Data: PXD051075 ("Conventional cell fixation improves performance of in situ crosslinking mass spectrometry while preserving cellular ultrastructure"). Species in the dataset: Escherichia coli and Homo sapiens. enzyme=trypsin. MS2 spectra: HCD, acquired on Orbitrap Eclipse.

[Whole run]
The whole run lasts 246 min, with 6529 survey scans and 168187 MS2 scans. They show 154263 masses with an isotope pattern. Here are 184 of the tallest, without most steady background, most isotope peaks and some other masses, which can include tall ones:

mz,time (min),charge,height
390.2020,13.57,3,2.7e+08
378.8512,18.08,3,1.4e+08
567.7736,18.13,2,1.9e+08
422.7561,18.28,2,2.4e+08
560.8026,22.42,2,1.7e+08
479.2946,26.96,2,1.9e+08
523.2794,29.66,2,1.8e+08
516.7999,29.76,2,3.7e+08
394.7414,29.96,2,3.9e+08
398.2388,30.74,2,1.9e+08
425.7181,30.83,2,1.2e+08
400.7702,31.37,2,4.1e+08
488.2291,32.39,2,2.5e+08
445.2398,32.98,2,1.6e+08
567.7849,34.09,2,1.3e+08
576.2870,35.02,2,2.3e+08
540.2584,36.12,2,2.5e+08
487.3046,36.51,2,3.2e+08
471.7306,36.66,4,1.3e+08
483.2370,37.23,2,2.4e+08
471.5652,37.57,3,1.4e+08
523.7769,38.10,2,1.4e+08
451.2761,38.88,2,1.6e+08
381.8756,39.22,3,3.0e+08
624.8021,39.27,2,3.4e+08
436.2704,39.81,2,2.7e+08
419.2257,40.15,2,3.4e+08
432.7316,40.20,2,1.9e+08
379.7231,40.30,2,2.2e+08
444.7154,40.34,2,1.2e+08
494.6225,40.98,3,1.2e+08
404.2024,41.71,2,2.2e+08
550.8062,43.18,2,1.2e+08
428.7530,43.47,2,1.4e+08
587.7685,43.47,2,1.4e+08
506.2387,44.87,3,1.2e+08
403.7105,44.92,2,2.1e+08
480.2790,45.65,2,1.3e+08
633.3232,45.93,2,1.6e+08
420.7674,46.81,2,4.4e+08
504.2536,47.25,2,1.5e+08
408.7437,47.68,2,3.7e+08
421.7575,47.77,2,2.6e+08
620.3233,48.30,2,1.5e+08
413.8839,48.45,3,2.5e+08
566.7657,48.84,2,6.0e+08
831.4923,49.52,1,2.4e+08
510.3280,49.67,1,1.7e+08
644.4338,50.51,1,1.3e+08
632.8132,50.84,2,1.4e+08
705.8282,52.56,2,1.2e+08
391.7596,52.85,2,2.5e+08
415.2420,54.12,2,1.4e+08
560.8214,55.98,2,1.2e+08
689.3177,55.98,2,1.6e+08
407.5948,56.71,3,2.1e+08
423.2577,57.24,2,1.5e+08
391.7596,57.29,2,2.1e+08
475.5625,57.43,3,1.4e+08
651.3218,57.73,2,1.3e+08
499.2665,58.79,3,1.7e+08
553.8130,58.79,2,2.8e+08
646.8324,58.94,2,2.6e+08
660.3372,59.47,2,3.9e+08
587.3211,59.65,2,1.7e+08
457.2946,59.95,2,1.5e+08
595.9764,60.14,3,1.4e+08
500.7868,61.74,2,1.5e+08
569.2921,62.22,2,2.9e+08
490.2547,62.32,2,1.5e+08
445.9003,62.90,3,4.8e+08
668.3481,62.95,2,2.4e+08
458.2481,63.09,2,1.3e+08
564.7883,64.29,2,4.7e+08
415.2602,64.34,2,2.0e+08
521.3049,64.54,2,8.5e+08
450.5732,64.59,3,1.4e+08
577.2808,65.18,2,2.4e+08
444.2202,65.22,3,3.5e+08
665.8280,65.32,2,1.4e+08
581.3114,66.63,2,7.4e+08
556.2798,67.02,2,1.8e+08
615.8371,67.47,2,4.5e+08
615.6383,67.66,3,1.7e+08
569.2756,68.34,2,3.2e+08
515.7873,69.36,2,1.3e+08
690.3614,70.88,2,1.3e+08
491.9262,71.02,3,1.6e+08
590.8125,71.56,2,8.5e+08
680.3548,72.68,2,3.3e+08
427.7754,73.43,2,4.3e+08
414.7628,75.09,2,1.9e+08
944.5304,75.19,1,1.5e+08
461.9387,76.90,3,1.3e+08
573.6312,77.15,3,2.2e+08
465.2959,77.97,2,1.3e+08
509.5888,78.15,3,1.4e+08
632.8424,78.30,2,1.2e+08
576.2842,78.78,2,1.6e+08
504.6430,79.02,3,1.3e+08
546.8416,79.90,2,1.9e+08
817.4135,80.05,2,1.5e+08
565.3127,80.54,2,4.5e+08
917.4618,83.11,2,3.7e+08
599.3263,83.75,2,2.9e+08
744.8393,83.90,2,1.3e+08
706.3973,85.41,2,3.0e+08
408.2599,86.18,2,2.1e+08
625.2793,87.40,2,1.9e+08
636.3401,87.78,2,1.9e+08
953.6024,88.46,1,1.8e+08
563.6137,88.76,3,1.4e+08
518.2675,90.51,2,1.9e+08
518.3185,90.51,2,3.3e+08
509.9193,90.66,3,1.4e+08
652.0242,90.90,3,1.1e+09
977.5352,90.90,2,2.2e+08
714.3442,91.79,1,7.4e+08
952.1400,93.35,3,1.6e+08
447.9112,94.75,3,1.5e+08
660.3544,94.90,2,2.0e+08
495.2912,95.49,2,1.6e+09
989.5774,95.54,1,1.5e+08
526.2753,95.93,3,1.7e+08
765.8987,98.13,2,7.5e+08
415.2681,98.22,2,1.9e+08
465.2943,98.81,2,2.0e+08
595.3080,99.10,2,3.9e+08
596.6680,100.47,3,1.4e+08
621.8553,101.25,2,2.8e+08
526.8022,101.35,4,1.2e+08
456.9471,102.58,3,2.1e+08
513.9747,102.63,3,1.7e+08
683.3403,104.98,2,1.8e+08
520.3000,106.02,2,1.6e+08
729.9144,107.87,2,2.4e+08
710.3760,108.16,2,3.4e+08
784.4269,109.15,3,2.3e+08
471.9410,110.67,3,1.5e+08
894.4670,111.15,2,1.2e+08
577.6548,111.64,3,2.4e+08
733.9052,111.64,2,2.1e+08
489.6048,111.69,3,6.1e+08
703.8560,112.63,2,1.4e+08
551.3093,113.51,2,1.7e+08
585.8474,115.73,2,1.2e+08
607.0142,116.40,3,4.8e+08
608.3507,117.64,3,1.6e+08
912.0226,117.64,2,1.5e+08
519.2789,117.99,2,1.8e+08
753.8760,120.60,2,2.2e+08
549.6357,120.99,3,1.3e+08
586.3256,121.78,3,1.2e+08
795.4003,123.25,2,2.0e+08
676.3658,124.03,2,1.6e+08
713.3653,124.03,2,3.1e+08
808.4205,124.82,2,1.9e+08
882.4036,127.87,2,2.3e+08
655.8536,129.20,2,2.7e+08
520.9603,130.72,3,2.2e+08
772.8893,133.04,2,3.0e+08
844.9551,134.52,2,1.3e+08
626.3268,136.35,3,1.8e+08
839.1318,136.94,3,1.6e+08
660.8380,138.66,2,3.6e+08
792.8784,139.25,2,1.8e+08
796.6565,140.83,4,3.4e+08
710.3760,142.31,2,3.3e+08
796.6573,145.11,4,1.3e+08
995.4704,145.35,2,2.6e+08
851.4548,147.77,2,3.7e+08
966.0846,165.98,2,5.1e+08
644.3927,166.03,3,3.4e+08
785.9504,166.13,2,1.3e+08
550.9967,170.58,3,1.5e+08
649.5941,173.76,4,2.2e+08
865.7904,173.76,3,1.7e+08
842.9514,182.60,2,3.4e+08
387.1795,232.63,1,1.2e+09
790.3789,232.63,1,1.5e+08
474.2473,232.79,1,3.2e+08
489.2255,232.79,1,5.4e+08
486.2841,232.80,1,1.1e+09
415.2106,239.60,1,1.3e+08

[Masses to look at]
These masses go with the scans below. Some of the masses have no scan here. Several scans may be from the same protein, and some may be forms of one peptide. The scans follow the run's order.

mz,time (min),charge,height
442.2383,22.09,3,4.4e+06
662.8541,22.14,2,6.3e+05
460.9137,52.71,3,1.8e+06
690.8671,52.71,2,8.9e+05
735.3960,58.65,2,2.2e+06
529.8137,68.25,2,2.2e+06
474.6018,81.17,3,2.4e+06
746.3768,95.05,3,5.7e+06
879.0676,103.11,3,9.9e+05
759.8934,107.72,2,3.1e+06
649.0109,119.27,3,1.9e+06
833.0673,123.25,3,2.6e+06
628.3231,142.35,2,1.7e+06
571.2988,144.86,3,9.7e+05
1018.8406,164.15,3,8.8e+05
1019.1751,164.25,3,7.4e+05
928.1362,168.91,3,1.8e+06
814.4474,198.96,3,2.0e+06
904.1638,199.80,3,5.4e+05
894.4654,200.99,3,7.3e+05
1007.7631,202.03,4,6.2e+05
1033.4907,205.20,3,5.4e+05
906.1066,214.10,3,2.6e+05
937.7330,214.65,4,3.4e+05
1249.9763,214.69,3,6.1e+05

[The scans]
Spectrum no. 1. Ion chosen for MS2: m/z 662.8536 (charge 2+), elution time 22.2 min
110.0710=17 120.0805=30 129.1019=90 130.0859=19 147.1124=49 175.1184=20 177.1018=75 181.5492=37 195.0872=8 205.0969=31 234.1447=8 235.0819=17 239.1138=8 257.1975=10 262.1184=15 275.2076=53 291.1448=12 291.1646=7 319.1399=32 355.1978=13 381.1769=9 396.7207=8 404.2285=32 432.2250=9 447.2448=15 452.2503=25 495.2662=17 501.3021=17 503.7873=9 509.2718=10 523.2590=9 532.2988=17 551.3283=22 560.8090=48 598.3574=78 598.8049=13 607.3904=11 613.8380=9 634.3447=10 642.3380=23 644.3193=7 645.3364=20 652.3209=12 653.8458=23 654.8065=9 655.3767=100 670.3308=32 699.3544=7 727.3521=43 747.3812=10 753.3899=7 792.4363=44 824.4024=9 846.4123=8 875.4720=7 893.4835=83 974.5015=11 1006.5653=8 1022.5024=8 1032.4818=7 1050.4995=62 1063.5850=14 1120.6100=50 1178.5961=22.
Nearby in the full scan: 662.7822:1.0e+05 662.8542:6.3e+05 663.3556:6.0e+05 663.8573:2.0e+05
Peaks accounted for: 110.0710 immonium H; 120.0805 immonium F; 129.1019 y1-H2O+; 130.0859 y1-NH3+; 147.1124 y1+; 177.1018 a2+; 195.0872 int. HG; 205.0969 b2+; 239.1138 int. TH; 257.1975 y2-H2O+; 262.1184 b3+; 275.2076 y2+; 291.1448 a4+; 319.1399 b4+; 355.1978 int. PEK; 381.1769 int. GPPE; 396.7207 y7++; 404.2285 a5+; 432.2250 b5+; 447.2448 y8++; 452.2503 int. PPEK; 501.3021 y4+; 503.7873 y9++; 532.2988 y10++; 560.8090 y11++; 598.3574 y5+; 634.3447 y12++; 642.3380 a7+; 652.3209 b7-H2O+; 653.8458 precursor-H2O++; 655.3767 y6+; 670.3308 b7+; 699.3544 a8+; 727.3521 b8+; 792.4363 y7+; 824.4024 b9+; 875.4720 y8-H2O+; 893.4835 y8+; 1006.5653 y9+; 1022.5024 a11+; 1032.4818 b11-H2O+; 1050.4995 b11+; 1063.5850 y10+; 1120.6100 y11+; 1178.5961 b12+
Sequences that fit:
1. GFGGITHGPPEKK	99%
Protein: Very long-chain specific acyl-CoA dehydrogenase, mitochondrial (ACADVL, P49748)

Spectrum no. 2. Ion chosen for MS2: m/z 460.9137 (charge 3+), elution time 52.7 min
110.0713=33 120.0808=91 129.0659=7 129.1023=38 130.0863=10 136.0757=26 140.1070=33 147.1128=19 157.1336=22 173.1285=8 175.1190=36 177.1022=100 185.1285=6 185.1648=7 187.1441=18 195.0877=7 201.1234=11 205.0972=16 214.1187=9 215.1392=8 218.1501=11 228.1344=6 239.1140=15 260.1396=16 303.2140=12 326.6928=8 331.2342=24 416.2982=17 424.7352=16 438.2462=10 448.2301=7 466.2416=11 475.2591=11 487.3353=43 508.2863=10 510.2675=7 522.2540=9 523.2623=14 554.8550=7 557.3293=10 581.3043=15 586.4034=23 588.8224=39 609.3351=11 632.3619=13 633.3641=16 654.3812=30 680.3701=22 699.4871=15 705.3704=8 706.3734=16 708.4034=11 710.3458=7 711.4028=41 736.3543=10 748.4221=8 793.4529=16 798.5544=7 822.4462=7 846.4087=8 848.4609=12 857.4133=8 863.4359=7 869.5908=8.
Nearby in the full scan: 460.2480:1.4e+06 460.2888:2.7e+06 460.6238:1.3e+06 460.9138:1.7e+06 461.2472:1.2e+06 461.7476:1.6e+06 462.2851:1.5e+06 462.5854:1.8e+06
Relative to scan 1, this peptide measures about 56.03 Da heavier. Recurring here: that scan's b2+ and y1+. Moved by the same mass: scan 1's y2+ to 331.2342, y4+ to 557.3293, y5+ to 654.3812, y6+ to 711.4028, y7+ to 848.4609.
Peaks accounted for: 110.0713 immonium H; 120.0808 immonium F; 129.1023 y1-H2O+; 130.0863 y1-NH3+; 147.1128 y1+; 177.1022 a2+; 187.1441 int. IT-CO; 195.0877 int. HG; 205.0972 b2+; 215.1392 int. IT; 228.1344 int. GGI; 239.1140 int. TH; 331.2342 y2+; 424.7352 y7++; 475.2591 y8++; 557.3293 y4+; 588.8224 y11++; 654.3812 y5+; 711.4028 y6+; 848.4609 y7+
Sequences that fit:
1. GFGGITHGPPEK[+56.0262]K	90%
Protein: Very long-chain specific acyl-CoA dehydrogenase, mitochondrial (ACADVL, P49748)

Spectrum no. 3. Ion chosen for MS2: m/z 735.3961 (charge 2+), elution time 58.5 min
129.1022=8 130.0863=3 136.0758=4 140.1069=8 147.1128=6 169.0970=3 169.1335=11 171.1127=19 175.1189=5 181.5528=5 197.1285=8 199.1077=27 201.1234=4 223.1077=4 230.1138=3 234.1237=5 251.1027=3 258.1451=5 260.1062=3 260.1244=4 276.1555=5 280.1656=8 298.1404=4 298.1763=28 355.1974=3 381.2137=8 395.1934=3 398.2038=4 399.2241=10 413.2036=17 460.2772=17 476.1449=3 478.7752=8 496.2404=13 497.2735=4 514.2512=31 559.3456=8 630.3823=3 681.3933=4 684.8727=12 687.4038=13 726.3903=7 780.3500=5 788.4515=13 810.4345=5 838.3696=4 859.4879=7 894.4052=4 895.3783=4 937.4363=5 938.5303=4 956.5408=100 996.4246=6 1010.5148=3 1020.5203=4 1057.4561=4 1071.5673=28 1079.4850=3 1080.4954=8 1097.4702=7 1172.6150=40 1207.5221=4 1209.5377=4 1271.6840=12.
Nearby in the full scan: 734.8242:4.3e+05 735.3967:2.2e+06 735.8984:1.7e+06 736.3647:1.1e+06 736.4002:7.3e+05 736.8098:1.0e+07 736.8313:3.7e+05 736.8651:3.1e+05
Peaks accounted for: 129.1022 y1-H2O+; 130.0863 y1-NH3+; 147.1128 y1+; 169.0970 int. PA; 169.1335 int. PV-CO; 171.1127 a2+; 197.1285 int. PV; 199.1077 b2+; 201.1234 int. VT; 230.1138 int. ATG; 258.1451 y2-H2O+; 276.1555 y2+; 280.1656 b3-H2O+; 298.1763 b3+; 381.2137 b4-H2O+; 398.2038 int. PATGA; 399.2241 b4+; 413.2036 int. PVTD; 460.2772 y3+; 478.7752 y9++; 496.2404 b5-H2O+; 497.2735 int. PATGAV; 514.2512 b5+; 559.3456 y4+; 630.3823 y5+; 684.8727 y13++; 687.4038 y6+; 726.3903 precursor-H2O++; 788.4515 y7+; 859.4879 y8+; 938.5303 y9-H2O+; 956.5408 y9+; 1010.5148 b11+; 1071.5673 y10+; 1172.6150 y11+; 1271.6840 y12+
Sequences that fit:
1. TPVTDPATGAVK[+56.0262]EK	90%
Protein: Very long-chain specific acyl-CoA dehydrogenase, mitochondrial (ACADVL, P49748)

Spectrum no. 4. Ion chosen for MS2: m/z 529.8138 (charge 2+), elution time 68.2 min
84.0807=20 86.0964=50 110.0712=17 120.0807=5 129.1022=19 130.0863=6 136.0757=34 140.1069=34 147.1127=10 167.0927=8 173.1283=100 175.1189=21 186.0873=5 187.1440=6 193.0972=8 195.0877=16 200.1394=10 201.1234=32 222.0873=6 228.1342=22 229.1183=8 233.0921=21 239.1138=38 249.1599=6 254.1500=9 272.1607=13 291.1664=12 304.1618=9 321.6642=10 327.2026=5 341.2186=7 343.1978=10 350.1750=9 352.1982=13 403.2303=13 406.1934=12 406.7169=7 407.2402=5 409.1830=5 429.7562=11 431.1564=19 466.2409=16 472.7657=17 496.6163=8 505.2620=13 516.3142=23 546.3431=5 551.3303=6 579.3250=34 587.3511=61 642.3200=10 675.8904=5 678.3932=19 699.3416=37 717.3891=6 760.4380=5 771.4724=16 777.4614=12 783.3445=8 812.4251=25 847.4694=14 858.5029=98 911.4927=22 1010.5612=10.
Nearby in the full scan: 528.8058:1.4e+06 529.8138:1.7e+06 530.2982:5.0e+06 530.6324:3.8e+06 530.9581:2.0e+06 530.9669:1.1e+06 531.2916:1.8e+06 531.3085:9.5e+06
Peaks accounted for: 86.0964 immonium L/I; 173.1283 a2+; 175.1189 y1+; 201.1234 b2+; 272.1607 b5++; 304.1618 y2+; 343.1978 int. SK[+56.0262]A; 403.2303 y3+; 429.7562 y7++; 516.3142 y4+; 587.3511 y5+; 771.4724 y6+; 858.5029 y7+
Sequences that fit:
1. SISK[+56.0262]ALVER	90%
Protein: Very long-chain specific acyl-CoA dehydrogenase, mitochondrial (ACADVL, P49748)

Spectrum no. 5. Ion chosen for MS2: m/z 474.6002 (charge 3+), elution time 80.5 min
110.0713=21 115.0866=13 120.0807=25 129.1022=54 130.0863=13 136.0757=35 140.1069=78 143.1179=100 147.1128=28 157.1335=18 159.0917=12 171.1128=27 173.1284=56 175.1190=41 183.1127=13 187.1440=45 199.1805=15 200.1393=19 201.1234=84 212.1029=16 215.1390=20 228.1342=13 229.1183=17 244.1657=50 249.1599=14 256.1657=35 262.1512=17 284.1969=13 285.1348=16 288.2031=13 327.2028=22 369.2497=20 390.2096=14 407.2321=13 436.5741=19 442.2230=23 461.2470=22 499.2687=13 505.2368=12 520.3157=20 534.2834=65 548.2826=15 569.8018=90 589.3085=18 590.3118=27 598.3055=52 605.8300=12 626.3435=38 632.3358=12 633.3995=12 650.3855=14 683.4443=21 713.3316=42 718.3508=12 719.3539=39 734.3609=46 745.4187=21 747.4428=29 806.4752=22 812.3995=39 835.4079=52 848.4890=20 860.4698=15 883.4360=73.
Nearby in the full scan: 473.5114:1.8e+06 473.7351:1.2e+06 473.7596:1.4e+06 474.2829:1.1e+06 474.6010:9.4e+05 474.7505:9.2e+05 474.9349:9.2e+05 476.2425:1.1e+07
Peaks accounted for: 110.0713 immonium H; 143.1179 a2+; 171.1128 b2+; 175.1190 y1+; 284.1969 b3+; 327.2028 int. AK[+56.0262]A; 369.2497 int. IAK[+56.0262]; 390.2096 y3+; 442.2230 y8++; 461.2470 y4+; 534.2834 y9++; 569.8018 y10++; 598.3055 y5+; 626.3435 y11++; 713.3316 y6+; 806.4752 b8-H2O+; 812.3995 y7+; 883.4360 y8+
Sequences that fit:
1. GIIAK[+56.0262]AVDHATNR	90%
Protein: Very long-chain specific acyl-CoA dehydrogenase, mitochondrial (ACADVL, P49748)

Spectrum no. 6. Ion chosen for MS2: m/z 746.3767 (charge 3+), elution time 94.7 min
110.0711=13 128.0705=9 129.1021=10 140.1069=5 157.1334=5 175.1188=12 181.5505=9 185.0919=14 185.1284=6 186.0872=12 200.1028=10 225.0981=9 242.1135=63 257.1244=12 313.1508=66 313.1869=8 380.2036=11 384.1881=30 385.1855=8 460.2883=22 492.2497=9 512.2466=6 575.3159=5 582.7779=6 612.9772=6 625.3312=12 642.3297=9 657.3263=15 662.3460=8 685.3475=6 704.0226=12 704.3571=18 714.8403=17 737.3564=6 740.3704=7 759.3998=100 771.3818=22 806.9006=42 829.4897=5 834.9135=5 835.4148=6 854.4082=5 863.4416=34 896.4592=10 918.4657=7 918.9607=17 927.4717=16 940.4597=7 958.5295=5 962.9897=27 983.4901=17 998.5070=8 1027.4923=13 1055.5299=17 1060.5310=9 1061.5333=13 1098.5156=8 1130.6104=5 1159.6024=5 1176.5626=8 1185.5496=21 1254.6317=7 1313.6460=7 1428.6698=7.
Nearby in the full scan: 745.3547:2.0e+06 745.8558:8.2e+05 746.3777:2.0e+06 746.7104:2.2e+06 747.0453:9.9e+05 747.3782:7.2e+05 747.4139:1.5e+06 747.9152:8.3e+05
Peaks accounted for: 110.0711 immonium H; 175.1188 y1+; 186.0872 b3+; 200.1028 int. GAA; 257.1244 b4+; 313.1869 int. AQL; 380.2036 y7++; 460.2883 y4+; 492.2497 y9++; 575.3159 y5+; 662.3460 y6+; 740.3704 precursor-H2O+++; 759.3998 y7+; 834.9135 y15++; 835.4148 y15++ isotope; 896.4592 y8+; 983.4901 y9+; 1098.5156 y10+; 1185.5496 y11+; 1254.6317 b13+
Sequences that fit:
1. AGGAAQLALDK[+56.0262]SDSHPSDALTR	90%
Protein: Very long-chain specific acyl-CoA dehydrogenase, mitochondrial (ACADVL, P49748)

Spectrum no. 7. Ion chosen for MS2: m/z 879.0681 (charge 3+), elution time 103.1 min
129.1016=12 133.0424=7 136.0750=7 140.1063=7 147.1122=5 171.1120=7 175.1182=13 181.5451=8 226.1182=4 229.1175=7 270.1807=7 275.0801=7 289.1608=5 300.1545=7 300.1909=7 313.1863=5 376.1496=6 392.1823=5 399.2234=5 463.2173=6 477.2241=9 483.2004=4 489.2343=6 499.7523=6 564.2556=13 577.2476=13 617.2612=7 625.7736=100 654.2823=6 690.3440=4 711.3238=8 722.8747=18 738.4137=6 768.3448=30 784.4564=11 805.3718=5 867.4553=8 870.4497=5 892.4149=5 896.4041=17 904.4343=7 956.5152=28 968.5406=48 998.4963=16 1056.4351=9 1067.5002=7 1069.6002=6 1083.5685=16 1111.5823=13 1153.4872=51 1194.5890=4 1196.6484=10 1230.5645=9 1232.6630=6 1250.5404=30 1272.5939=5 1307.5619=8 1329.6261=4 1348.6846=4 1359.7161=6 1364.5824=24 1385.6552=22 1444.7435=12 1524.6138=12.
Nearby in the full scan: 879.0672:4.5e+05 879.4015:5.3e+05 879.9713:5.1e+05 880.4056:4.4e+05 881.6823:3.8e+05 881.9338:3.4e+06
Peaks accounted for: 133.0424 immonium C(cam); 175.1182 y1+; 226.1182 int. PQ; 229.1175 int. VE; 275.0801 int. C[+57.0215]GG; 289.1608 y2+; 477.2241 y4+; 483.2004 int. PPC[+57.0215]Q; 499.7523 b9++; 564.2556 y5+; 577.2476 y10++; 617.2612 y11-NH3++; 625.7736 y11++; 654.2823 y12++; 711.3238 y6+; 738.4137 b7+; 768.3448 y7+; 867.4553 b8+; 896.4041 y8+; 998.4963 b9+; 1056.4351 y9+; 1111.5823 b10+; 1153.4872 y10+; 1250.5404 y11+; 1307.5619 y12+; 1364.5824 y13+; 1385.6552 b13+; 1524.6138 y14+
Sequences that fit:
1. LPQKGDVEMLC[+57.0215]GGPPC[+57.0215]QGFSGMNR	99%
Protein: DNA (cytosine-5)-methyltransferase 1 (DNMT1, P26358)

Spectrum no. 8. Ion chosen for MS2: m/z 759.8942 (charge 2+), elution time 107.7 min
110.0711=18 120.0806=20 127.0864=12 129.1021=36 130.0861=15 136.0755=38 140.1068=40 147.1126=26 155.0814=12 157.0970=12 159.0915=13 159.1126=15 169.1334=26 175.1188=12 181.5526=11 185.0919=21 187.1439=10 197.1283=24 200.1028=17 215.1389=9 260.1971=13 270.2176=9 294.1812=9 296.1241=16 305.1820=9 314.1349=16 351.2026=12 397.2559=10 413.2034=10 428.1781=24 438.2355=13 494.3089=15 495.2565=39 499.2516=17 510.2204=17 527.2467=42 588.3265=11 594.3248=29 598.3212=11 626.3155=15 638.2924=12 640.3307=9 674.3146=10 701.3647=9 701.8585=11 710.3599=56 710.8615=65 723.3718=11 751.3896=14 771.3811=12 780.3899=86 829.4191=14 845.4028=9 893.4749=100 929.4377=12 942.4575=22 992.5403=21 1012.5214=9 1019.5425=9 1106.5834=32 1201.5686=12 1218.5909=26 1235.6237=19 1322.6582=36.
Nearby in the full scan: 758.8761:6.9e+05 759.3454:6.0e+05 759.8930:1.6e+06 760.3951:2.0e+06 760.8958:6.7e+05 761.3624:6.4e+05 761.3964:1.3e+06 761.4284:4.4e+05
Peaks accounted for: 120.0806 immonium F; 129.1021 y1-H2O+; 130.0861 y1-NH3+; 147.1126 y1+; 157.0970 int. VG; 169.1334 a2+; 185.0919 int. PS; 197.1283 b2+; 294.1812 y2+; 296.1241 int. PSE-H2O; 314.1349 int. PSE; 351.2026 y3+; 413.2034 b4+; 428.1781 int. PSEN; 438.2355 y4+; 495.2565 y5+; 499.2516 a5+; 510.2204 b5-NH3+; 527.2467 b5+; 594.3248 y6+; 598.3212 a6+; 626.3155 b6+; 640.3307 int. PSENVL; 710.3599 y14++; 710.8615 y14++ isotope; 723.3718 y7+; 780.3899 y8+; 893.4749 y9+; 992.5403 y10+; 1106.5834 y11+; 1218.5909 y12-NH3+; 1235.6237 y12+; 1322.6582 y13+
Sequences that fit:
1. VPSENVLGEVGSGFK	99%
Protein: Very long-chain specific acyl-CoA dehydrogenase, mitochondrial (ACADVL, P49748)

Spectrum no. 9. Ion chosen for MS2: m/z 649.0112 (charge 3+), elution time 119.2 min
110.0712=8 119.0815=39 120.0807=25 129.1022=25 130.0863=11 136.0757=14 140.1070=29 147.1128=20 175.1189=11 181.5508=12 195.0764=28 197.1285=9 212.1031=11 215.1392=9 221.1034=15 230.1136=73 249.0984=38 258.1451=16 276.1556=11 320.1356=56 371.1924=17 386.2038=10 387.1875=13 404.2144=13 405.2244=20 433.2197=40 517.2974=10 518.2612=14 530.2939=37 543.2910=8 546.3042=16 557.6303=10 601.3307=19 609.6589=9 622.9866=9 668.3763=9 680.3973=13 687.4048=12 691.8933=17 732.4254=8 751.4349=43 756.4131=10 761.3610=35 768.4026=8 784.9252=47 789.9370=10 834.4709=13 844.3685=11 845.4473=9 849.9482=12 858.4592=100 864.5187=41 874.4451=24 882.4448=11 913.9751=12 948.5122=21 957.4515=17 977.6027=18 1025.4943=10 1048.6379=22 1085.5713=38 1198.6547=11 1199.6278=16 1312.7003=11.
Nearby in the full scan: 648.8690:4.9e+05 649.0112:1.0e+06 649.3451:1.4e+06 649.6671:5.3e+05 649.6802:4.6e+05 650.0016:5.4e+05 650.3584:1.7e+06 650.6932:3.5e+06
Peaks accounted for: 110.0712 immonium H; 120.0807 immonium F; 129.1022 y1-H2O+; 130.0863 y1-NH3+; 147.1128 y1+; 212.1031 b2-H2O+; 230.1136 b2+; 258.1451 y2-H2O+; 276.1556 y2+; 371.1924 int. GEK[+56.0262]; 386.2038 y3-H2O+; 387.1875 y3-NH3+; 404.2144 y3+; 517.2974 y4+; 518.2612 int. FGEK[+56.0262]; 543.2910 y9++; 687.4048 y6+; 691.8933 y11++; 756.4131 y12++; 784.9252 y13++; 834.4709 y7+; 849.9482 y14-NH3++; 858.4592 y14++; 913.9751 y15-NH3++; 948.5122 y8+; 1085.5713 y9+; 1198.6547 y10+
Sequences that fit:
1. TQFGEK[+56.0262]IHNFGLIQEK	90%
Protein: Very long-chain specific acyl-CoA dehydrogenase, mitochondrial (ACADVL, P49748)

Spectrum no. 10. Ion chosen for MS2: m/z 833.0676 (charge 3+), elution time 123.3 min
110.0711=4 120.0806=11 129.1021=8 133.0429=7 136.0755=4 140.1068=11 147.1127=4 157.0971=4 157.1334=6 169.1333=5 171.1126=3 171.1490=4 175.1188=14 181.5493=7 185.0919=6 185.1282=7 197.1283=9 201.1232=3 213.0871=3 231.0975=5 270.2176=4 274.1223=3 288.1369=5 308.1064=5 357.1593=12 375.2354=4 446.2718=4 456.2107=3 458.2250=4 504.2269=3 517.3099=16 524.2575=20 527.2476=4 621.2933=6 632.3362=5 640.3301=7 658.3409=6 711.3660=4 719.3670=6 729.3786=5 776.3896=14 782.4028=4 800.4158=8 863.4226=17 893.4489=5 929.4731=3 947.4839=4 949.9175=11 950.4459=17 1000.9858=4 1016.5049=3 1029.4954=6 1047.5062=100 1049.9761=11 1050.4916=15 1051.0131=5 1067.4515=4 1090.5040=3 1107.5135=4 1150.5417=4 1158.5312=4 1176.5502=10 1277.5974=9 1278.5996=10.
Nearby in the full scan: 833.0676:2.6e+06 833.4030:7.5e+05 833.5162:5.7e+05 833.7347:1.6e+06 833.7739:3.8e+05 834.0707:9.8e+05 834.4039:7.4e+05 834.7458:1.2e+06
Peaks accounted for: 120.0806 immonium F; 133.0429 immonium C(cam); 157.0971 int. PS-CO; 157.1334 a2+; 171.1126 int. VA; 175.1188 y1+; 185.0919 int. PS; 185.1282 b2+; 201.1232 int. TV; 213.0871 int. ET-H2O; 231.0975 int. ET; 274.1223 int. C[+57.0215]L; 308.1064 int. FC[+57.0215]; 375.2354 y3+; 446.2718 y4+; 458.2250 b5+; 517.3099 y5+; 524.2575 y11++; 632.3362 y6+; 640.3301 b7-H2O+; 658.3409 b7+; 711.3660 b8-H2O+; 719.3670 y7+; 729.3786 b8+; 776.3896 y8+; 782.4028 b9-H2O+; 800.4158 b9+; 863.4226 y9+; 929.4731 b10-H2O+; 947.4839 b10+; 950.4459 y10+; 1029.4954 y11-H2O+; 1047.5062 y11+; 1107.5135 b11+; 1158.5312 y12-H2O+; 1176.5502 y12+; 1277.5974 y13+; 1278.5996 y13+ isotope
Sequences that fit:
1. LASGETVAAFC[+57.0215]LTEPSSGSDAASIR	99%
Protein: Very long-chain specific acyl-CoA dehydrogenase, mitochondrial (ACADVL, P49748)

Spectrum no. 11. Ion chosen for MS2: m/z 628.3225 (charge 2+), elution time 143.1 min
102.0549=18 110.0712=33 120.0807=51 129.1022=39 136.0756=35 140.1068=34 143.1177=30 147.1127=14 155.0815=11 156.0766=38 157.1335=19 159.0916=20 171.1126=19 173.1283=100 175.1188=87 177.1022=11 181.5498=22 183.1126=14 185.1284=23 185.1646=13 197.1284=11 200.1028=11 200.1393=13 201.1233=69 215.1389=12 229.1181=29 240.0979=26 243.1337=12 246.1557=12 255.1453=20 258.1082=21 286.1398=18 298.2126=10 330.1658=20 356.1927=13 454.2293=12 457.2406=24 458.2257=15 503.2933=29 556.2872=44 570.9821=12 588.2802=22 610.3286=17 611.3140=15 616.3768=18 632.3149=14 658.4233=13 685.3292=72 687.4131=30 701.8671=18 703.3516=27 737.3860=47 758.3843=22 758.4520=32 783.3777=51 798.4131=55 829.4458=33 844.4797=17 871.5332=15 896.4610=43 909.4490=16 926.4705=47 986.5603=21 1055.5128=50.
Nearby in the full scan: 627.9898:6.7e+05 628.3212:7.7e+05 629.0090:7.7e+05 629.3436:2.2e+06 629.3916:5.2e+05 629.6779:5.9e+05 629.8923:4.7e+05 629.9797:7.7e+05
Peaks accounted for: 102.0549 immonium E; 120.0807 immonium F; 173.1283 a2+; 175.1188 y1+; 183.1126 b2-H2O+; 201.1233 b2+; 330.1658 b3+; 458.2257 b4+; 556.2872 y4+; 685.3292 y5+; 798.4131 y6+; 909.4490 y7-NH3+; 926.4705 y7+; 1055.5128 y8+
Sequences that fit:
1. SLEQIESFFR	99%
Protein: Solute carrier family 2, facilitated glucose transporter member 6 (SLC2A6, Q9UGQ3)

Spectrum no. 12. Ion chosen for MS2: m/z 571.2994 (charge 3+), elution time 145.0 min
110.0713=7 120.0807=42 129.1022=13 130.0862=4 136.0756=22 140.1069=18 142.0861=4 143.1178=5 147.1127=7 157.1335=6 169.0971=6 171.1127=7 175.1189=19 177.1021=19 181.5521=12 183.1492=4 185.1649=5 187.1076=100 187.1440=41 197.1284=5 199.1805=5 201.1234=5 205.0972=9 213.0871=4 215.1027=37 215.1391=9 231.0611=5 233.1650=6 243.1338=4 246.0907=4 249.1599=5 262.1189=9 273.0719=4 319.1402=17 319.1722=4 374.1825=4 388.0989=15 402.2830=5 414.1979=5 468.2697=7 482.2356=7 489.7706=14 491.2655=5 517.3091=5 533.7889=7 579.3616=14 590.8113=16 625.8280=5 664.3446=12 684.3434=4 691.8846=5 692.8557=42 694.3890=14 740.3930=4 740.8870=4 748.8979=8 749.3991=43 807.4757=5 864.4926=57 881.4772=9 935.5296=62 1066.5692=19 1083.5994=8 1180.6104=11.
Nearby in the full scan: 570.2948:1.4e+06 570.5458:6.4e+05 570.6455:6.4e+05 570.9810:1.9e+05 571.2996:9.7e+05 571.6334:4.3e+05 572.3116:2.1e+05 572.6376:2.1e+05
Peaks accounted for: 120.0807 immonium F; 136.0756 immonium Y; 143.1178 int. IG-CO; 171.1127 int. IG; 175.1189 y1+; 177.1021 int. GF-CO; 187.1076 a2+; 205.0972 int. GF; 215.1027 b2+; 246.0907 int. NM; 262.1189 int. FN; 319.1402 int. GFN; 468.2697 y8++; 533.7889 y9++; 579.3616 y4+; 590.8113 y10++; 664.3446 y11++; 684.3434 y12-NH3++; 692.8557 y12++; 694.3890 y5+; 740.3930 y13-H2O++; 740.8870 y13-NH3++; 749.3991 y13++; 807.4757 y6+; 864.4926 y7+; 935.5296 y8+; 1066.5692 y9+; 1180.6104 y10+
Sequences that fit:
1. DVIGFNMAGLDYLKR	99%
Protein: WD repeat-containing protein 3 (WDR3, Q9UNX4)

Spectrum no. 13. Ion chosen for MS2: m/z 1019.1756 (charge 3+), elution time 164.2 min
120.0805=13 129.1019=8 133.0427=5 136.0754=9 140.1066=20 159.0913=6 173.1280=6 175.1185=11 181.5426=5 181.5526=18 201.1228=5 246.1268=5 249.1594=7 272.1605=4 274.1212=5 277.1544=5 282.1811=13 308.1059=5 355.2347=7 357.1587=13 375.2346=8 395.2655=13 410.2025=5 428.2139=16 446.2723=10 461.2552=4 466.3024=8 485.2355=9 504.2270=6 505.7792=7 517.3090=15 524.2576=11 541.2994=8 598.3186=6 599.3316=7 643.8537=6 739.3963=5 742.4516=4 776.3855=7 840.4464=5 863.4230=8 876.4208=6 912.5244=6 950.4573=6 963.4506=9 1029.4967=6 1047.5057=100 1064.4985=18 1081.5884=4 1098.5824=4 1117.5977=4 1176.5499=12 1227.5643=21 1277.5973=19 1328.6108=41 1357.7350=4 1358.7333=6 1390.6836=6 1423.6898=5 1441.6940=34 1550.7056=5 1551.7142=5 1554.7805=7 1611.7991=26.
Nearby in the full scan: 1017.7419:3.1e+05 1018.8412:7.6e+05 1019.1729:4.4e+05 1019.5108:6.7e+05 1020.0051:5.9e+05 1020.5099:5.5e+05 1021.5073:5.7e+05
Peaks accounted for: 120.0805 immonium F; 133.0427 immonium C(cam); 136.0754 immonium Y; 173.1280 int. TV-CO; 175.1185 y1+; 201.1228 int. TV; 246.1268 int. C[+57.0215]L-CO; 249.1594 a2+; 272.1605 int. LAS; 274.1212 int. C[+57.0215]L; 277.1544 b2+; 282.1811 int. PK[+56.0262]; 308.1059 int. FC[+57.0215]; 375.2346 y3+; 395.2655 int. LPK[+56.0262]; 446.2723 y4+; 466.3024 int. PK[+56.0262]LA; 517.3090 y5+; 524.2576 y11++; 541.2994 b4-NH3+; 599.3316 b11-H2O++; 643.8537 b12++; 742.4516 b6+; 776.3855 y8+; 863.4230 y9+; 950.4573 y10+; 1029.4967 y11-H2O+; 1047.5057 y11+; 1098.5824 b10-H2O+; 1176.5499 y12+; 1277.5973 y13+; 1357.7350 b13+; 1358.7333 b13+ isotope; 1390.6836 y14+; 1550.7056 y15+; 1551.7142 y15+ isotope
Sequences that fit:
1. YLPK[+56.0262]LASGETVAAFC[+57.0215]LTEPSSGSDAASIR picked at isotope +1	90%
Protein: Very long-chain specific acyl-CoA dehydrogenase, mitochondrial (ACADVL, P49748)

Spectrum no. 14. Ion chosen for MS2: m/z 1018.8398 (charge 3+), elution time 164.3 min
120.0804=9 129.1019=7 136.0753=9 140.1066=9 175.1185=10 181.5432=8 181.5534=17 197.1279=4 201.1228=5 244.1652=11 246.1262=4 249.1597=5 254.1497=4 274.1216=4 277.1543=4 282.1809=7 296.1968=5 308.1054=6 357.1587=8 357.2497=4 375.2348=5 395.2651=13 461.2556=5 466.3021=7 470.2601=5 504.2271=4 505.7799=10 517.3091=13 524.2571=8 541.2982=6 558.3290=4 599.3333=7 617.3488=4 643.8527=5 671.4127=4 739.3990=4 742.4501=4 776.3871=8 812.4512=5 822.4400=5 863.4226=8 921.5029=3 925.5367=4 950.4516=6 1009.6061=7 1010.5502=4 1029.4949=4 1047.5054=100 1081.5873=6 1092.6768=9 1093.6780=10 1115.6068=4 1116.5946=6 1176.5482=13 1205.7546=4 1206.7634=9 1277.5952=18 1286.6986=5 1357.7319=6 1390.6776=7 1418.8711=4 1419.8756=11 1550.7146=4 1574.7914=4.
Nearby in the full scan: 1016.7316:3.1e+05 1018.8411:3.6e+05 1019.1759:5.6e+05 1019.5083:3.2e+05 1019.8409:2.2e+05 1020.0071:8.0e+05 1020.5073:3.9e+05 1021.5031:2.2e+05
Compared with scan 10, this peptide measures about 557.32 Da heavier. Recurring here: scan 10's y5+, y8+, y9+, y10+, y11+, y11++, y12+ and y13+. Moved by the same mass: scan 10's b2+ to 742.4501 (b6+ here), b8+ to 1286.6986 (b12+ here), b9+ to 1357.7319 (b13+ here).
Peaks accounted for: 120.0804 immonium F; 136.0753 immonium Y; 175.1185 y1+; 201.1228 int. TV; 246.1262 int. C[+57.0215]L-CO; 249.1597 a2+; 274.1216 int. C[+57.0215]L; 277.1543 b2+; 282.1809 int. PK[+56.0262]; 308.1054 int. FC[+57.0215]; 375.2348 y3+; 395.2651 int. LPK[+56.0262]; 466.3021 int. PK[+56.0262]LA; 517.3091 y5+; 524.2571 y11++; 541.2982 b4-NH3+; 558.3290 b4+; 599.3333 b11-H2O++; 643.8527 b12++; 671.4127 b5+; 742.4501 b6+; 776.3871 y8+; 812.4512 b7-NH3+; 863.4226 y9+; 950.4516 y10+; 1029.4949 y11-H2O+; 1047.5054 y11+; 1116.5946 b10+; 1176.5482 y12+; 1277.5952 y13+; 1286.6986 b12+; 1357.7319 b13+; 1390.6776 y14+; 1550.7146 y15+
Sequences that fit:
1. YLPK[+56.0262]LASGETVAAFC[+57.0215]LTEPSSGSDAASIR	90%
Protein: Very long-chain specific acyl-CoA dehydrogenase, mitochondrial (ACADVL, P49748)

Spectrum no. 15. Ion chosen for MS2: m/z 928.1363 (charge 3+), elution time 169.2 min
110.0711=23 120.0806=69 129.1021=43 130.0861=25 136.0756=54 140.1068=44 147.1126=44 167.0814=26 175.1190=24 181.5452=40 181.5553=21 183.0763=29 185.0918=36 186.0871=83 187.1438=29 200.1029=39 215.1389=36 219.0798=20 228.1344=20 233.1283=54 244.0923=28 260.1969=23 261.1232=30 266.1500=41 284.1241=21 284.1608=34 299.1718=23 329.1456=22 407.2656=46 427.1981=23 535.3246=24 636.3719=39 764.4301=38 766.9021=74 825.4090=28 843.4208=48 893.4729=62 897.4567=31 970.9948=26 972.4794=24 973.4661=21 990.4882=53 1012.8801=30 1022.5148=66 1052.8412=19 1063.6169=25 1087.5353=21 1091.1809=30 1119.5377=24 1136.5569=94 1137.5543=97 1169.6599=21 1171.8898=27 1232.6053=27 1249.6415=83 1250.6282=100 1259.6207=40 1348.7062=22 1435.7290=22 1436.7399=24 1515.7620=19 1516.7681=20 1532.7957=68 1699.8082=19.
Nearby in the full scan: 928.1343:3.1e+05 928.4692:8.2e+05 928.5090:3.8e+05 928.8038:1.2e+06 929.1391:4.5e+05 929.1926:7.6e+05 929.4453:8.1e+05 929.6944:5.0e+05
Peaks accounted for: 120.0806 immonium F; 129.1021 y1-H2O+; 130.0861 y1-NH3+; 136.0756 immonium Y; 147.1126 y1+; 167.0814 int. PS-H2O; 185.0918 int. PS; 186.0871 b2+; 187.1438 int. LT-CO; 215.1389 int. LT; 228.1344 int. QV; 233.1283 int. PY-CO; 244.0923 int. DQ; 260.1969 y2+; 261.1232 int. PY; 266.1500 int. PSV-H2O; 284.1608 int. PSV; 299.1718 b3+; 407.2656 y3+; 535.3246 y4+; 636.3719 y5+; 764.4301 y6+; 766.9021 y13++; 825.4090 b8-H2O+; 843.4208 b8+; 893.4729 y7+; 972.4794 b9-H2O+; 973.4661 b9-NH3+; 990.4882 b9+; 1022.5148 y8+; 1087.5353 b10+; 1119.5377 y9-NH3+; 1136.5569 y9+; 1137.5543 y9+ isotope; 1232.6053 b11-H2O+; 1249.6415 y10+; 1348.7062 y11+; 1532.7957 y13+
Sequences that fit:
1. GQLTTDQVFPYPSVLNEEQTQFLK	99%
Protein: Very long-chain specific acyl-CoA dehydrogenase, mitochondrial (ACADVL, P49748)

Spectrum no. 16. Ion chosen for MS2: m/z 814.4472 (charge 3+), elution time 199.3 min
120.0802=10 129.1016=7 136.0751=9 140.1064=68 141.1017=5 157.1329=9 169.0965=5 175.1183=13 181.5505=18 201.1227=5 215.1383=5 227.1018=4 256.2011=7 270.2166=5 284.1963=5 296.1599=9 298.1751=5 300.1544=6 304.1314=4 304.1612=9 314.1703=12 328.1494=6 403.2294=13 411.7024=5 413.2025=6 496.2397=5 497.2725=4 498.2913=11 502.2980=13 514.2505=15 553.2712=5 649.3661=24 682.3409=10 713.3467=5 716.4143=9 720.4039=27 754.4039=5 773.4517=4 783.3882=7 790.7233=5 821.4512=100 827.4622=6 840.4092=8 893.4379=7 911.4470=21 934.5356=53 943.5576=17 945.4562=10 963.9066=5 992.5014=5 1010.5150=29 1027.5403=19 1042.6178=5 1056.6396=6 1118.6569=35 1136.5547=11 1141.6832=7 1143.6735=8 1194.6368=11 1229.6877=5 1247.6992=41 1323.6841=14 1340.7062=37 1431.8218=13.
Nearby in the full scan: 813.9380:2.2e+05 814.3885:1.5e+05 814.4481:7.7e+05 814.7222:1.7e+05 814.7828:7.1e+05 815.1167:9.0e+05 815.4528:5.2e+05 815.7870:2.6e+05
Relative to scan 3, this peptide measures about 971.54 Da heavier. Recurring here: that scan's b3+, b5+ and b11+. Shifted by that mass: that scan's y1+ to 1118.6569 (y9+ here), y2+ to 1247.6992 (y10+ here), y3+ to 1431.8218 (y11+ here).
Peaks accounted for: 120.0802 immonium F; 141.1017 int. PA-CO; 169.0965 int. PA; 175.1183 y1+; 201.1227 int. VT; 215.1383 int. IT; 256.2011 int. VK[+56.0262]-CO; 284.1963 int. VK[+56.0262]; 296.1599 int. K[+56.0262]E-H2O; 298.1751 b3+; 304.1612 y2+; 314.1703 int. K[+56.0262]E; 403.2294 y3+; 413.2025 int. PVTD; 496.2397 b5-H2O+; 497.2725 int. PATGAV; 498.2913 int. K[+56.0262]EK[+56.0262]; 502.2980 y4+; 514.2505 b5+; 649.3661 y5+; 682.3409 b7+; 716.4143 y11++; 720.4039 y6+; 754.4039 b14++; 783.3882 b8+; 821.4512 y7+; 840.4092 b9+; 893.4379 b10-H2O+; 911.4470 b10+; 934.5356 y8+; 992.5014 b11-H2O+; 1010.5150 b11+; 1118.6569 y9+; 1194.6368 b12+; 1229.6877 y10-H2O+; 1247.6992 y10+; 1323.6841 b13+; 1431.8218 y11+
Sequences that fit:
1. TPVTDPATGAVK[+56.0262]EK[+56.0262]ITAFVVER	90%
Protein: Very long-chain specific acyl-CoA dehydrogenase, mitochondrial (ACADVL, P49748)

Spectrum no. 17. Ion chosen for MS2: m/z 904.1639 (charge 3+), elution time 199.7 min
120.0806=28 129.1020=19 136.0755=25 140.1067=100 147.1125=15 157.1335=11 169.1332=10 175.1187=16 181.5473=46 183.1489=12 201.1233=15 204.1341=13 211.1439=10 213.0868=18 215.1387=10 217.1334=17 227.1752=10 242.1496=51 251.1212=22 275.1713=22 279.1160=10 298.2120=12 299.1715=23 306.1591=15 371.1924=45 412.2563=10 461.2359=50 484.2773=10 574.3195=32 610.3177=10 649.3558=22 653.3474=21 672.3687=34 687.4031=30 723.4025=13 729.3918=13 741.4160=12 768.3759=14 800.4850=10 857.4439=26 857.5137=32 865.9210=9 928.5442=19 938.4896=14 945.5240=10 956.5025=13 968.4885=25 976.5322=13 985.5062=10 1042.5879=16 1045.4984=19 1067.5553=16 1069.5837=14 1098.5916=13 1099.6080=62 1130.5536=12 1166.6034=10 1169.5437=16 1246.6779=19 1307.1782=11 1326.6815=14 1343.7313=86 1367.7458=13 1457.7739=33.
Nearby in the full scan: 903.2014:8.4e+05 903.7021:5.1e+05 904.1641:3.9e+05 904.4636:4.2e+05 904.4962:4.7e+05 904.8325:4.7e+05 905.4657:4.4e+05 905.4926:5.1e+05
Peaks accounted for: 120.0806 immonium F; 129.1020 y1-H2O+; 147.1125 y1+; 201.1233 int. LS; 204.1341 y2+; 227.1752 int. LL; 242.1496 b2+; 275.1713 y3+; 298.2120 int. LK[+56.0262]; 299.1715 int. K[+56.0262]N; 306.1591 b6-NH3++; 371.1924 b3+; 412.2563 int. LK[+56.0262]N; 461.2359 y5+; 484.2773 b4+; 574.3195 y6+; 610.3177 b6-H2O+; 672.3687 y14++; 687.4031 y7+; 723.4025 b7-H2O+; 729.3918 y15++; 741.4160 b7+; 800.4850 y8+; 857.5137 y9+; 928.5442 y10+; 938.4896 b10-H2O+; 956.5025 b10+; 976.5322 y20-H2O++; 1042.5879 y11+; 1069.5837 b11+; 1099.6080 y12+; 1246.6779 y13+; 1343.7313 y14+; 1367.7458 b13+; 1457.7739 y15+
Sequences that fit:
1. GK[+56.0262]ELSGLGSALK[+56.0262]NPFGNAGLLLGEAGK	90%
Protein: Very long-chain specific acyl-CoA dehydrogenase, mitochondrial (ACADVL, P49748)

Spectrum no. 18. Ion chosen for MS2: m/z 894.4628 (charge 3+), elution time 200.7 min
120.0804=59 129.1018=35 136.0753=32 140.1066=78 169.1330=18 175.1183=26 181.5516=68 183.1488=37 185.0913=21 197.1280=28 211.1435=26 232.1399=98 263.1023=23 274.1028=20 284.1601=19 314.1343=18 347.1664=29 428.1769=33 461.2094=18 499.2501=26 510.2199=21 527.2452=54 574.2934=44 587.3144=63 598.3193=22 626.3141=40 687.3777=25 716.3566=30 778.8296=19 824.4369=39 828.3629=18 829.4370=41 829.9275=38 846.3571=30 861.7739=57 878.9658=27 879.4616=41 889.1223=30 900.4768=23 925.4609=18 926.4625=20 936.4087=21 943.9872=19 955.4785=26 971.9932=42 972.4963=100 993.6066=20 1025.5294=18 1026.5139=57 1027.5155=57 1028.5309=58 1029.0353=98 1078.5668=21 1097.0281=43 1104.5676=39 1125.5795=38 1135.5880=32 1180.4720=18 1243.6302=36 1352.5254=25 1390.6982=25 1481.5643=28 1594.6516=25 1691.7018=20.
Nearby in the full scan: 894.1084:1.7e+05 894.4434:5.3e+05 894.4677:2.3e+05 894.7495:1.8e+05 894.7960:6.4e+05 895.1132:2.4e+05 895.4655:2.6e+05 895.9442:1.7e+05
Peaks accounted for: 120.0804 immonium F; 169.1330 a2+; 175.1183 y1+; 197.1280 b2+; 232.1399 y2+; 284.1601 b3+; 314.1343 int. PSE; 428.1769 int. PSEN; 499.2501 a5+; 510.2199 b5-NH3+; 527.2452 b5+; 598.3193 a6+; 626.3141 b6+; 829.4370 y15++; 878.9658 y16++; 879.4616 y16++ isotope; 925.4609 b9+; 926.4625 b9+ isotope; 971.9932 y18++; 1025.5294 y9+; 1028.5309 y19++; 1029.0353 y19++ isotope
Sequences that fit:
1. VPSENVLGEVGSGFK[+57.0215]VAMHILNNGR	35%
Protein: Very long-chain specific acyl-CoA dehydrogenase, mitochondrial (ACADVL, P49748), if the peptide is right

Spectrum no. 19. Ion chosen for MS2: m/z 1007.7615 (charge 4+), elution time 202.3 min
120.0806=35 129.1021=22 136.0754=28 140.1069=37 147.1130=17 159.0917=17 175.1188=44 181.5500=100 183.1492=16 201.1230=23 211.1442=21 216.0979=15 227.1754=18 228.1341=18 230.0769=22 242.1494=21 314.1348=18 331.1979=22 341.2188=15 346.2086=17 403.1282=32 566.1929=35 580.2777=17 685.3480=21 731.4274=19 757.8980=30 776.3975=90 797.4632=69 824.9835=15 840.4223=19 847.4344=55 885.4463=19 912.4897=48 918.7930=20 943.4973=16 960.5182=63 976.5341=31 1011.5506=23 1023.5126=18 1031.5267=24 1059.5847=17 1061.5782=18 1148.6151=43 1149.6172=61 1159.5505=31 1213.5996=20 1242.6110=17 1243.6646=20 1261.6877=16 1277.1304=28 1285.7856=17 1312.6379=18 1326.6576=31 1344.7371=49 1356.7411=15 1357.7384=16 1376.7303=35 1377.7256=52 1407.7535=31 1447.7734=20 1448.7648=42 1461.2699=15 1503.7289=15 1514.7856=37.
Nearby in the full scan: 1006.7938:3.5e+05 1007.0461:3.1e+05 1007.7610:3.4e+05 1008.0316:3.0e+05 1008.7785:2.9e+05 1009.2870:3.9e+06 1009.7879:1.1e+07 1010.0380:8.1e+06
Peaks accounted for: 120.0806 immonium F; 129.1021 y1-H2O+; 147.1130 y1+; 216.0979 int. ASG; 242.1494 int. LAG; 341.2188 int. VLAG; 346.2086 y3+; 580.2777 b11++; 685.3480 b13++; 776.3975 y7+; 847.4344 y8+; 943.4973 y9-NH3+; 960.5182 y9+; 1023.5126 b29+++; 1059.5847 y10+; 1159.5505 b11+; 1277.1304 b24++; 1326.6576 b25++
Sequences that fit:
1. APPPHQSTQSQPLASGSFLHQLDQVTSQ[+0.9840]VLAGLMEAQK	65%
2. APPPHQSTQSQPLASGSFLHQLDQVTSQVLAGLMEAQK picked at isotope +1	15%
Protein: Protein KTI12 homolog (KTI12, Q96EK9)

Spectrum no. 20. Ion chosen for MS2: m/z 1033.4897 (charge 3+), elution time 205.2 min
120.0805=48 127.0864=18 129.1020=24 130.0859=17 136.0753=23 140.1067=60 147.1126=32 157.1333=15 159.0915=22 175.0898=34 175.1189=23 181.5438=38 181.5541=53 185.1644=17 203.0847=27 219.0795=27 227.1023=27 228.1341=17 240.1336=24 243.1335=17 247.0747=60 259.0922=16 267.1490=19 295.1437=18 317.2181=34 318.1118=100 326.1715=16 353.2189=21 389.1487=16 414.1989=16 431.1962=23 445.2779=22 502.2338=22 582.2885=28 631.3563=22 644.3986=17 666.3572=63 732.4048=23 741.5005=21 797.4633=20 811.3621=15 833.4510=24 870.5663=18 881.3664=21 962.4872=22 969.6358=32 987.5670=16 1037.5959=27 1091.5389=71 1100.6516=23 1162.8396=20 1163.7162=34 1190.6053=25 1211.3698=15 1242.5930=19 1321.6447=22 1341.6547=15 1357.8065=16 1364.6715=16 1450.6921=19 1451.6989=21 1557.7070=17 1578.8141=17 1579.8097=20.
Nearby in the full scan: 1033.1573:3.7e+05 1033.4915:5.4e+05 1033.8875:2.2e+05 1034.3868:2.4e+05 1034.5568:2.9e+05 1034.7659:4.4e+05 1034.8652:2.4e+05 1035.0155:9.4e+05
Peaks accounted for: 120.0805 immonium F; 129.1020 y1-H2O+; 130.0859 y1-NH3+; 147.1126 y1+; 159.0915 immonium W; 267.1490 a2+; 295.1437 b2+; 317.2181 y3+; 353.2189 int. PAK[+56.0262]; 414.1989 int. K[+56.0262]ND; 445.2779 y4+; 582.2885 int. PAK[+56.0262]ND; 631.3563 y5+; 732.4048 y6+; 833.4510 y7+; 881.3664 b7+; 962.4872 y8+; 1091.5389 y9+; 1190.6053 y10+; 1321.6447 y11+; 1450.6921 y12+; 1451.6989 y12+ isotope
Sequences that fit:
1. FFEEVNDPAK[+56.0262]NDALEMVEETTWQGLK picked at isotope +2	90%
Protein: Very long-chain specific acyl-CoA dehydrogenase, mitochondrial (ACADVL, P49748)

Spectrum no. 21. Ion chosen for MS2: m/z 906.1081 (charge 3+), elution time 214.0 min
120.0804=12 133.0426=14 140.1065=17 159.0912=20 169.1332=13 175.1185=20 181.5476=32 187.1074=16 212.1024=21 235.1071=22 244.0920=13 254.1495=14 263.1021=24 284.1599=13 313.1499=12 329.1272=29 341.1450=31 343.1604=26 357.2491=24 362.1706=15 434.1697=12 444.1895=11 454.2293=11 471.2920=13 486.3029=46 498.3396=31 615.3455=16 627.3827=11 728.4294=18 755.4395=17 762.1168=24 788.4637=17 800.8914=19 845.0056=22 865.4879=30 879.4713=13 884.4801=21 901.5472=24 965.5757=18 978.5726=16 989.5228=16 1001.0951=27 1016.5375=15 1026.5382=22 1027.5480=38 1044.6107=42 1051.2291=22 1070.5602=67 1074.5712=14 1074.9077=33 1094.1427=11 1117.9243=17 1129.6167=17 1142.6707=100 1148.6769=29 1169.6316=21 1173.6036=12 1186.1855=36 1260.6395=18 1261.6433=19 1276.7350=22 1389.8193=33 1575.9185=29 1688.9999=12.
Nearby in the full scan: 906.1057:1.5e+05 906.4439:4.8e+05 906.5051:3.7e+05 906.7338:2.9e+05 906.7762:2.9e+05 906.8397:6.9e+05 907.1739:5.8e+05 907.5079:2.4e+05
Peaks accounted for: 120.0804 immonium F; 159.0912 immonium W; 175.1185 y1+; 235.1071 a2+; 263.1021 b2+; 362.1706 b3+; 498.3396 y4+; 627.3827 y5+; 755.4395 y6+; 884.4801 y7+; 1070.5602 y8+; 1169.6316 y9+
Sequences that fit:
1. DFVEAPSQMLENWVWEQEPLLR	90%
Protein: Thimet oligopeptidase (THOP1, P52888)
Likely also present: VSC[+57.0215]SPVSAQLLSVLQGLLHLEPTLR, 3+, precursor 906.50. Ions: 187.1074 b2+; 434.1697 b4+; 486.3029 y4+; 615.3455 y5+; 728.4294 y6+; 865.4879 y7+; 978.5726 y8+; 1148.6769 y10+; 1276.7350 y11+; 1389.8193 y12+; 1575.9185 y14+; 1688.9999 y15+

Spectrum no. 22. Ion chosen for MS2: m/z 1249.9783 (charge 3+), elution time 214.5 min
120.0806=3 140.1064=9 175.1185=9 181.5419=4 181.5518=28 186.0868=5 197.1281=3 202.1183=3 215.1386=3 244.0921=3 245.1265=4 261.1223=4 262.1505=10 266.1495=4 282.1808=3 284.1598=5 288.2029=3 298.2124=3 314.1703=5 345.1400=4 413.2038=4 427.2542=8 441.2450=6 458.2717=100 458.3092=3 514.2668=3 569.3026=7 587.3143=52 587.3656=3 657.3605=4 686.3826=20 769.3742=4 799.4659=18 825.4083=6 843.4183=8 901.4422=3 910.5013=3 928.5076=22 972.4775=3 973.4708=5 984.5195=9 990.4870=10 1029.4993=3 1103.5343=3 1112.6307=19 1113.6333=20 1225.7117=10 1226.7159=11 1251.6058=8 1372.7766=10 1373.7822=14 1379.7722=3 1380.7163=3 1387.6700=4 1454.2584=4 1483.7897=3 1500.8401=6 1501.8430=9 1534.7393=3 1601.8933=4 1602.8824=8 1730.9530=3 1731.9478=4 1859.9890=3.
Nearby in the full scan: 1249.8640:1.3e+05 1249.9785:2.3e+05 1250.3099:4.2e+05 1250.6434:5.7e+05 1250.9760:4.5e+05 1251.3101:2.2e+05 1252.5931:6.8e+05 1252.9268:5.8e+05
Peaks accounted for: 120.0806 immonium F; 175.1185 y1+; 186.0868 b2+; 197.1281 int. PV; 215.1386 int. LT; 244.0921 int. DQ; 245.1265 y2-NH3+; 261.1223 int. PY; 262.1505 y2+; 266.1495 int. PSV-H2O; 284.1598 int. PSV; 298.2124 int. LK[+56.0262]; 314.1703 int. K[+56.0262]E; 345.1400 int. TDQ; 413.2038 int. EPVS; 427.2542 int. LK[+56.0262]E; 441.2450 y4-NH3+; 458.2717 y4+; 569.3026 y5-H2O+; 587.3143 y5+; 657.3605 int. PYPSVL; 686.3826 y6+; 799.4659 y7+; 825.4083 b8-H2O+; 843.4183 b8+; 910.5013 y8-H2O+; 928.5076 y8+; 972.4775 b9-H2O+; 990.4870 b9+; 1112.6307 y9+; 1113.6333 y9+ isotope; 1225.7117 y10+; 1226.7159 y10+ isotope; 1372.7766 y11+; 1373.7822 y11+ isotope; 1500.8401 y12+; 1501.8430 y12+ isotope; 1601.8933 y13+
Sequences that fit:
1. GQLTTDQVFPYPSVLNEEQTQFLK[+56.0262]ELVEPVSR	40%
Protein: Very long-chain specific acyl-CoA dehydrogenase, mitochondrial (ACADVL, P49748), if the peptide is right

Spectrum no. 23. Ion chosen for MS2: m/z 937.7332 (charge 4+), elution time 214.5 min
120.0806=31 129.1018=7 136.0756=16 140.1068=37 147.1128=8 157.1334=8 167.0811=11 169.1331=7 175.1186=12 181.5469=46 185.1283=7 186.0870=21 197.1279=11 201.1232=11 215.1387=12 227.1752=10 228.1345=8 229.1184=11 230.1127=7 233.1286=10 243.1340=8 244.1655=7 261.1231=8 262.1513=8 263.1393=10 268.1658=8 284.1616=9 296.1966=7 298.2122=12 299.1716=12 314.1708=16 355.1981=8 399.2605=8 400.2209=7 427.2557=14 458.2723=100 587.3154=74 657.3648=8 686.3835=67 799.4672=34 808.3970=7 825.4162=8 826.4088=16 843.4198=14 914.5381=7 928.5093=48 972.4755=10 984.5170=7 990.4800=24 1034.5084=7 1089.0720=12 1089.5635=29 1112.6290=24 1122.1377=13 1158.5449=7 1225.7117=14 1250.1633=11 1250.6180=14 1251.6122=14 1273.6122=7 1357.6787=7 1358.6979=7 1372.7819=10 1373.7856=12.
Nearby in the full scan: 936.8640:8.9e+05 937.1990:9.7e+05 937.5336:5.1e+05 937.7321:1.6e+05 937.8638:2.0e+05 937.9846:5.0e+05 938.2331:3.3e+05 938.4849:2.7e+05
Relative to scan 15, the neutral mass is about 965.52 Da heavier. The peaks in common include that scan's b2+, b3+, b8+ and b9+. Moved by the same mass: that scan's y1+ to 1112.6290 (y9+ here), y2+ to 1225.7117 (y10+ here), y3+ to 1372.7819 (y11+ here).
Peaks accounted for: 120.0806 immonium F; 136.0756 immonium Y; 169.1331 int. PV-CO; 175.1186 y1+; 186.0870 b2+; 197.1279 int. PV; 201.1232 int. VE-CO; 215.1387 int. LT; 228.1345 int. QV; 229.1184 int. VE; 230.1127 int. QT; 233.1286 int. PY-CO; 243.1340 int. EL; 261.1231 int. PY; 262.1513 y2+; 284.1616 int. PSV; 298.2122 int. LK[+56.0262]; 299.1716 b3+; 314.1708 int. K[+56.0262]E; 400.2209 b4+; 427.2557 int. LK[+56.0262]E; 458.2723 y4+; 587.3154 y5+; 657.3648 int. PYPSVL; 686.3835 y6+; 799.4672 y7+; 825.4162 b8-H2O+; 843.4198 b8+; 928.5093 y8+; 972.4755 b9-H2O+; 990.4800 b9+; 1112.6290 y9+; 1225.7117 y10+; 1372.7819 y11+; 1373.7856 y11+ isotope
Sequences that fit:
1. GQLTTDQVFPYPSVLNEEQTQFLK[+56.0262]ELVEPVSR	90%
Protein: Very long-chain specific acyl-CoA dehydrogenase, mitochondrial (ACADVL, P49748)

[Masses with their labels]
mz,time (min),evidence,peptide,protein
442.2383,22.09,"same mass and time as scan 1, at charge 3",GFGGITHGPPEKK,ACADVL
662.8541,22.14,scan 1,GFGGITHGPPEKK,ACADVL
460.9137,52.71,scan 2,GFGGITHGPPEK[+56.0262]K,ACADVL
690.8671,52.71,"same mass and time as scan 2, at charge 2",GFGGITHGPPEK[+56.0262]K,ACADVL
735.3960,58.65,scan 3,TPVTDPATGAVK[+56.0262]EK,ACADVL
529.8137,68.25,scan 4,SISK[+56.0262]ALVER,ACADVL
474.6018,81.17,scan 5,GIIAK[+56.0262]AVDHATNR,ACADVL
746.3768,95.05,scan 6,AGGAAQLALDK[+56.0262]SDSHPSDALTR,ACADVL
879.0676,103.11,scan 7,LPQKGDVEMLC[+57.0215]GGPPC[+57.0215]QGFSGMNR,DNMT1
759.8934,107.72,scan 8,VPSENVLGEVGSGFK,ACADVL
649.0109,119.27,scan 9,TQFGEK[+56.0262]IHNFGLIQEK,ACADVL
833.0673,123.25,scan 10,LASGETVAAFC[+57.0215]LTEPSSGSDAASIR,ACADVL
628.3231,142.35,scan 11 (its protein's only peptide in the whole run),SLEQIESFFR,SLC2A6 (rests on one peptide)
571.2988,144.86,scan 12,DVIGFNMAGLDYLKR,WDR3
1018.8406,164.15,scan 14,YLPK[+56.0262]LASGETVAAFC[+57.0215]LTEPSSGSDAASIR,ACADVL
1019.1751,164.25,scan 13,YLPK[+56.0262]LASGETVAAFC[+57.0215]LTEPSSGSDAASIR picked at isotope +1,ACADVL
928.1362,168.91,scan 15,GQLTTDQVFPYPSVLNEEQTQFLK,ACADVL
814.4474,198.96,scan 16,TPVTDPATGAVK[+56.0262]EK[+56.0262]ITAFVVER,ACADVL
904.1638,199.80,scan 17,GK[+56.0262]ELSGLGSALK[+56.0262]NPFGNAGLLLGEAGK,ACADVL
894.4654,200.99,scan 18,VPSENVLGEVGSGFK[+57.0215]VAMHILNNGR (only a guess),"ACADVL, if the peptide is right"
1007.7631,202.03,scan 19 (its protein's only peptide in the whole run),APPPHQSTQSQPLASGSFLHQLDQVTSQ[+0.9840]VLAGLMEAQK (uncertain),KTI12 (rests on one peptide)
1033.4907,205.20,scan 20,FFEEVNDPAK[+56.0262]NDALEMVEETTWQGLK picked at isotope +2,ACADVL
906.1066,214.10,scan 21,DFVEAPSQMLENWVWEQEPLLR,THOP1
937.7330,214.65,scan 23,GQLTTDQVFPYPSVLNEEQTQFLK[+56.0262]ELVEPVSR,ACADVL
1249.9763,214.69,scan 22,GQLTTDQVFPYPSVLNEEQTQFLK[+56.0262]ELVEPVSR (only a guess),"ACADVL, if the peptide is right"

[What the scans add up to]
- Scans 1, 2, 3, 4, 5, 6, 8, 9, 10, 13, 14, 15, 16, 17, 20 and 23: 14 peptides of Very long-chain specific acyl-CoA dehydrogenase, mitochondrial (ACADVL, P49748). These scans cover residues 41-62, 80-137, 201-229, 265-299, 317-331, 354-382, 481-507 and 636-644 of its 655 residues. Scans 18 and 22 may belong here too.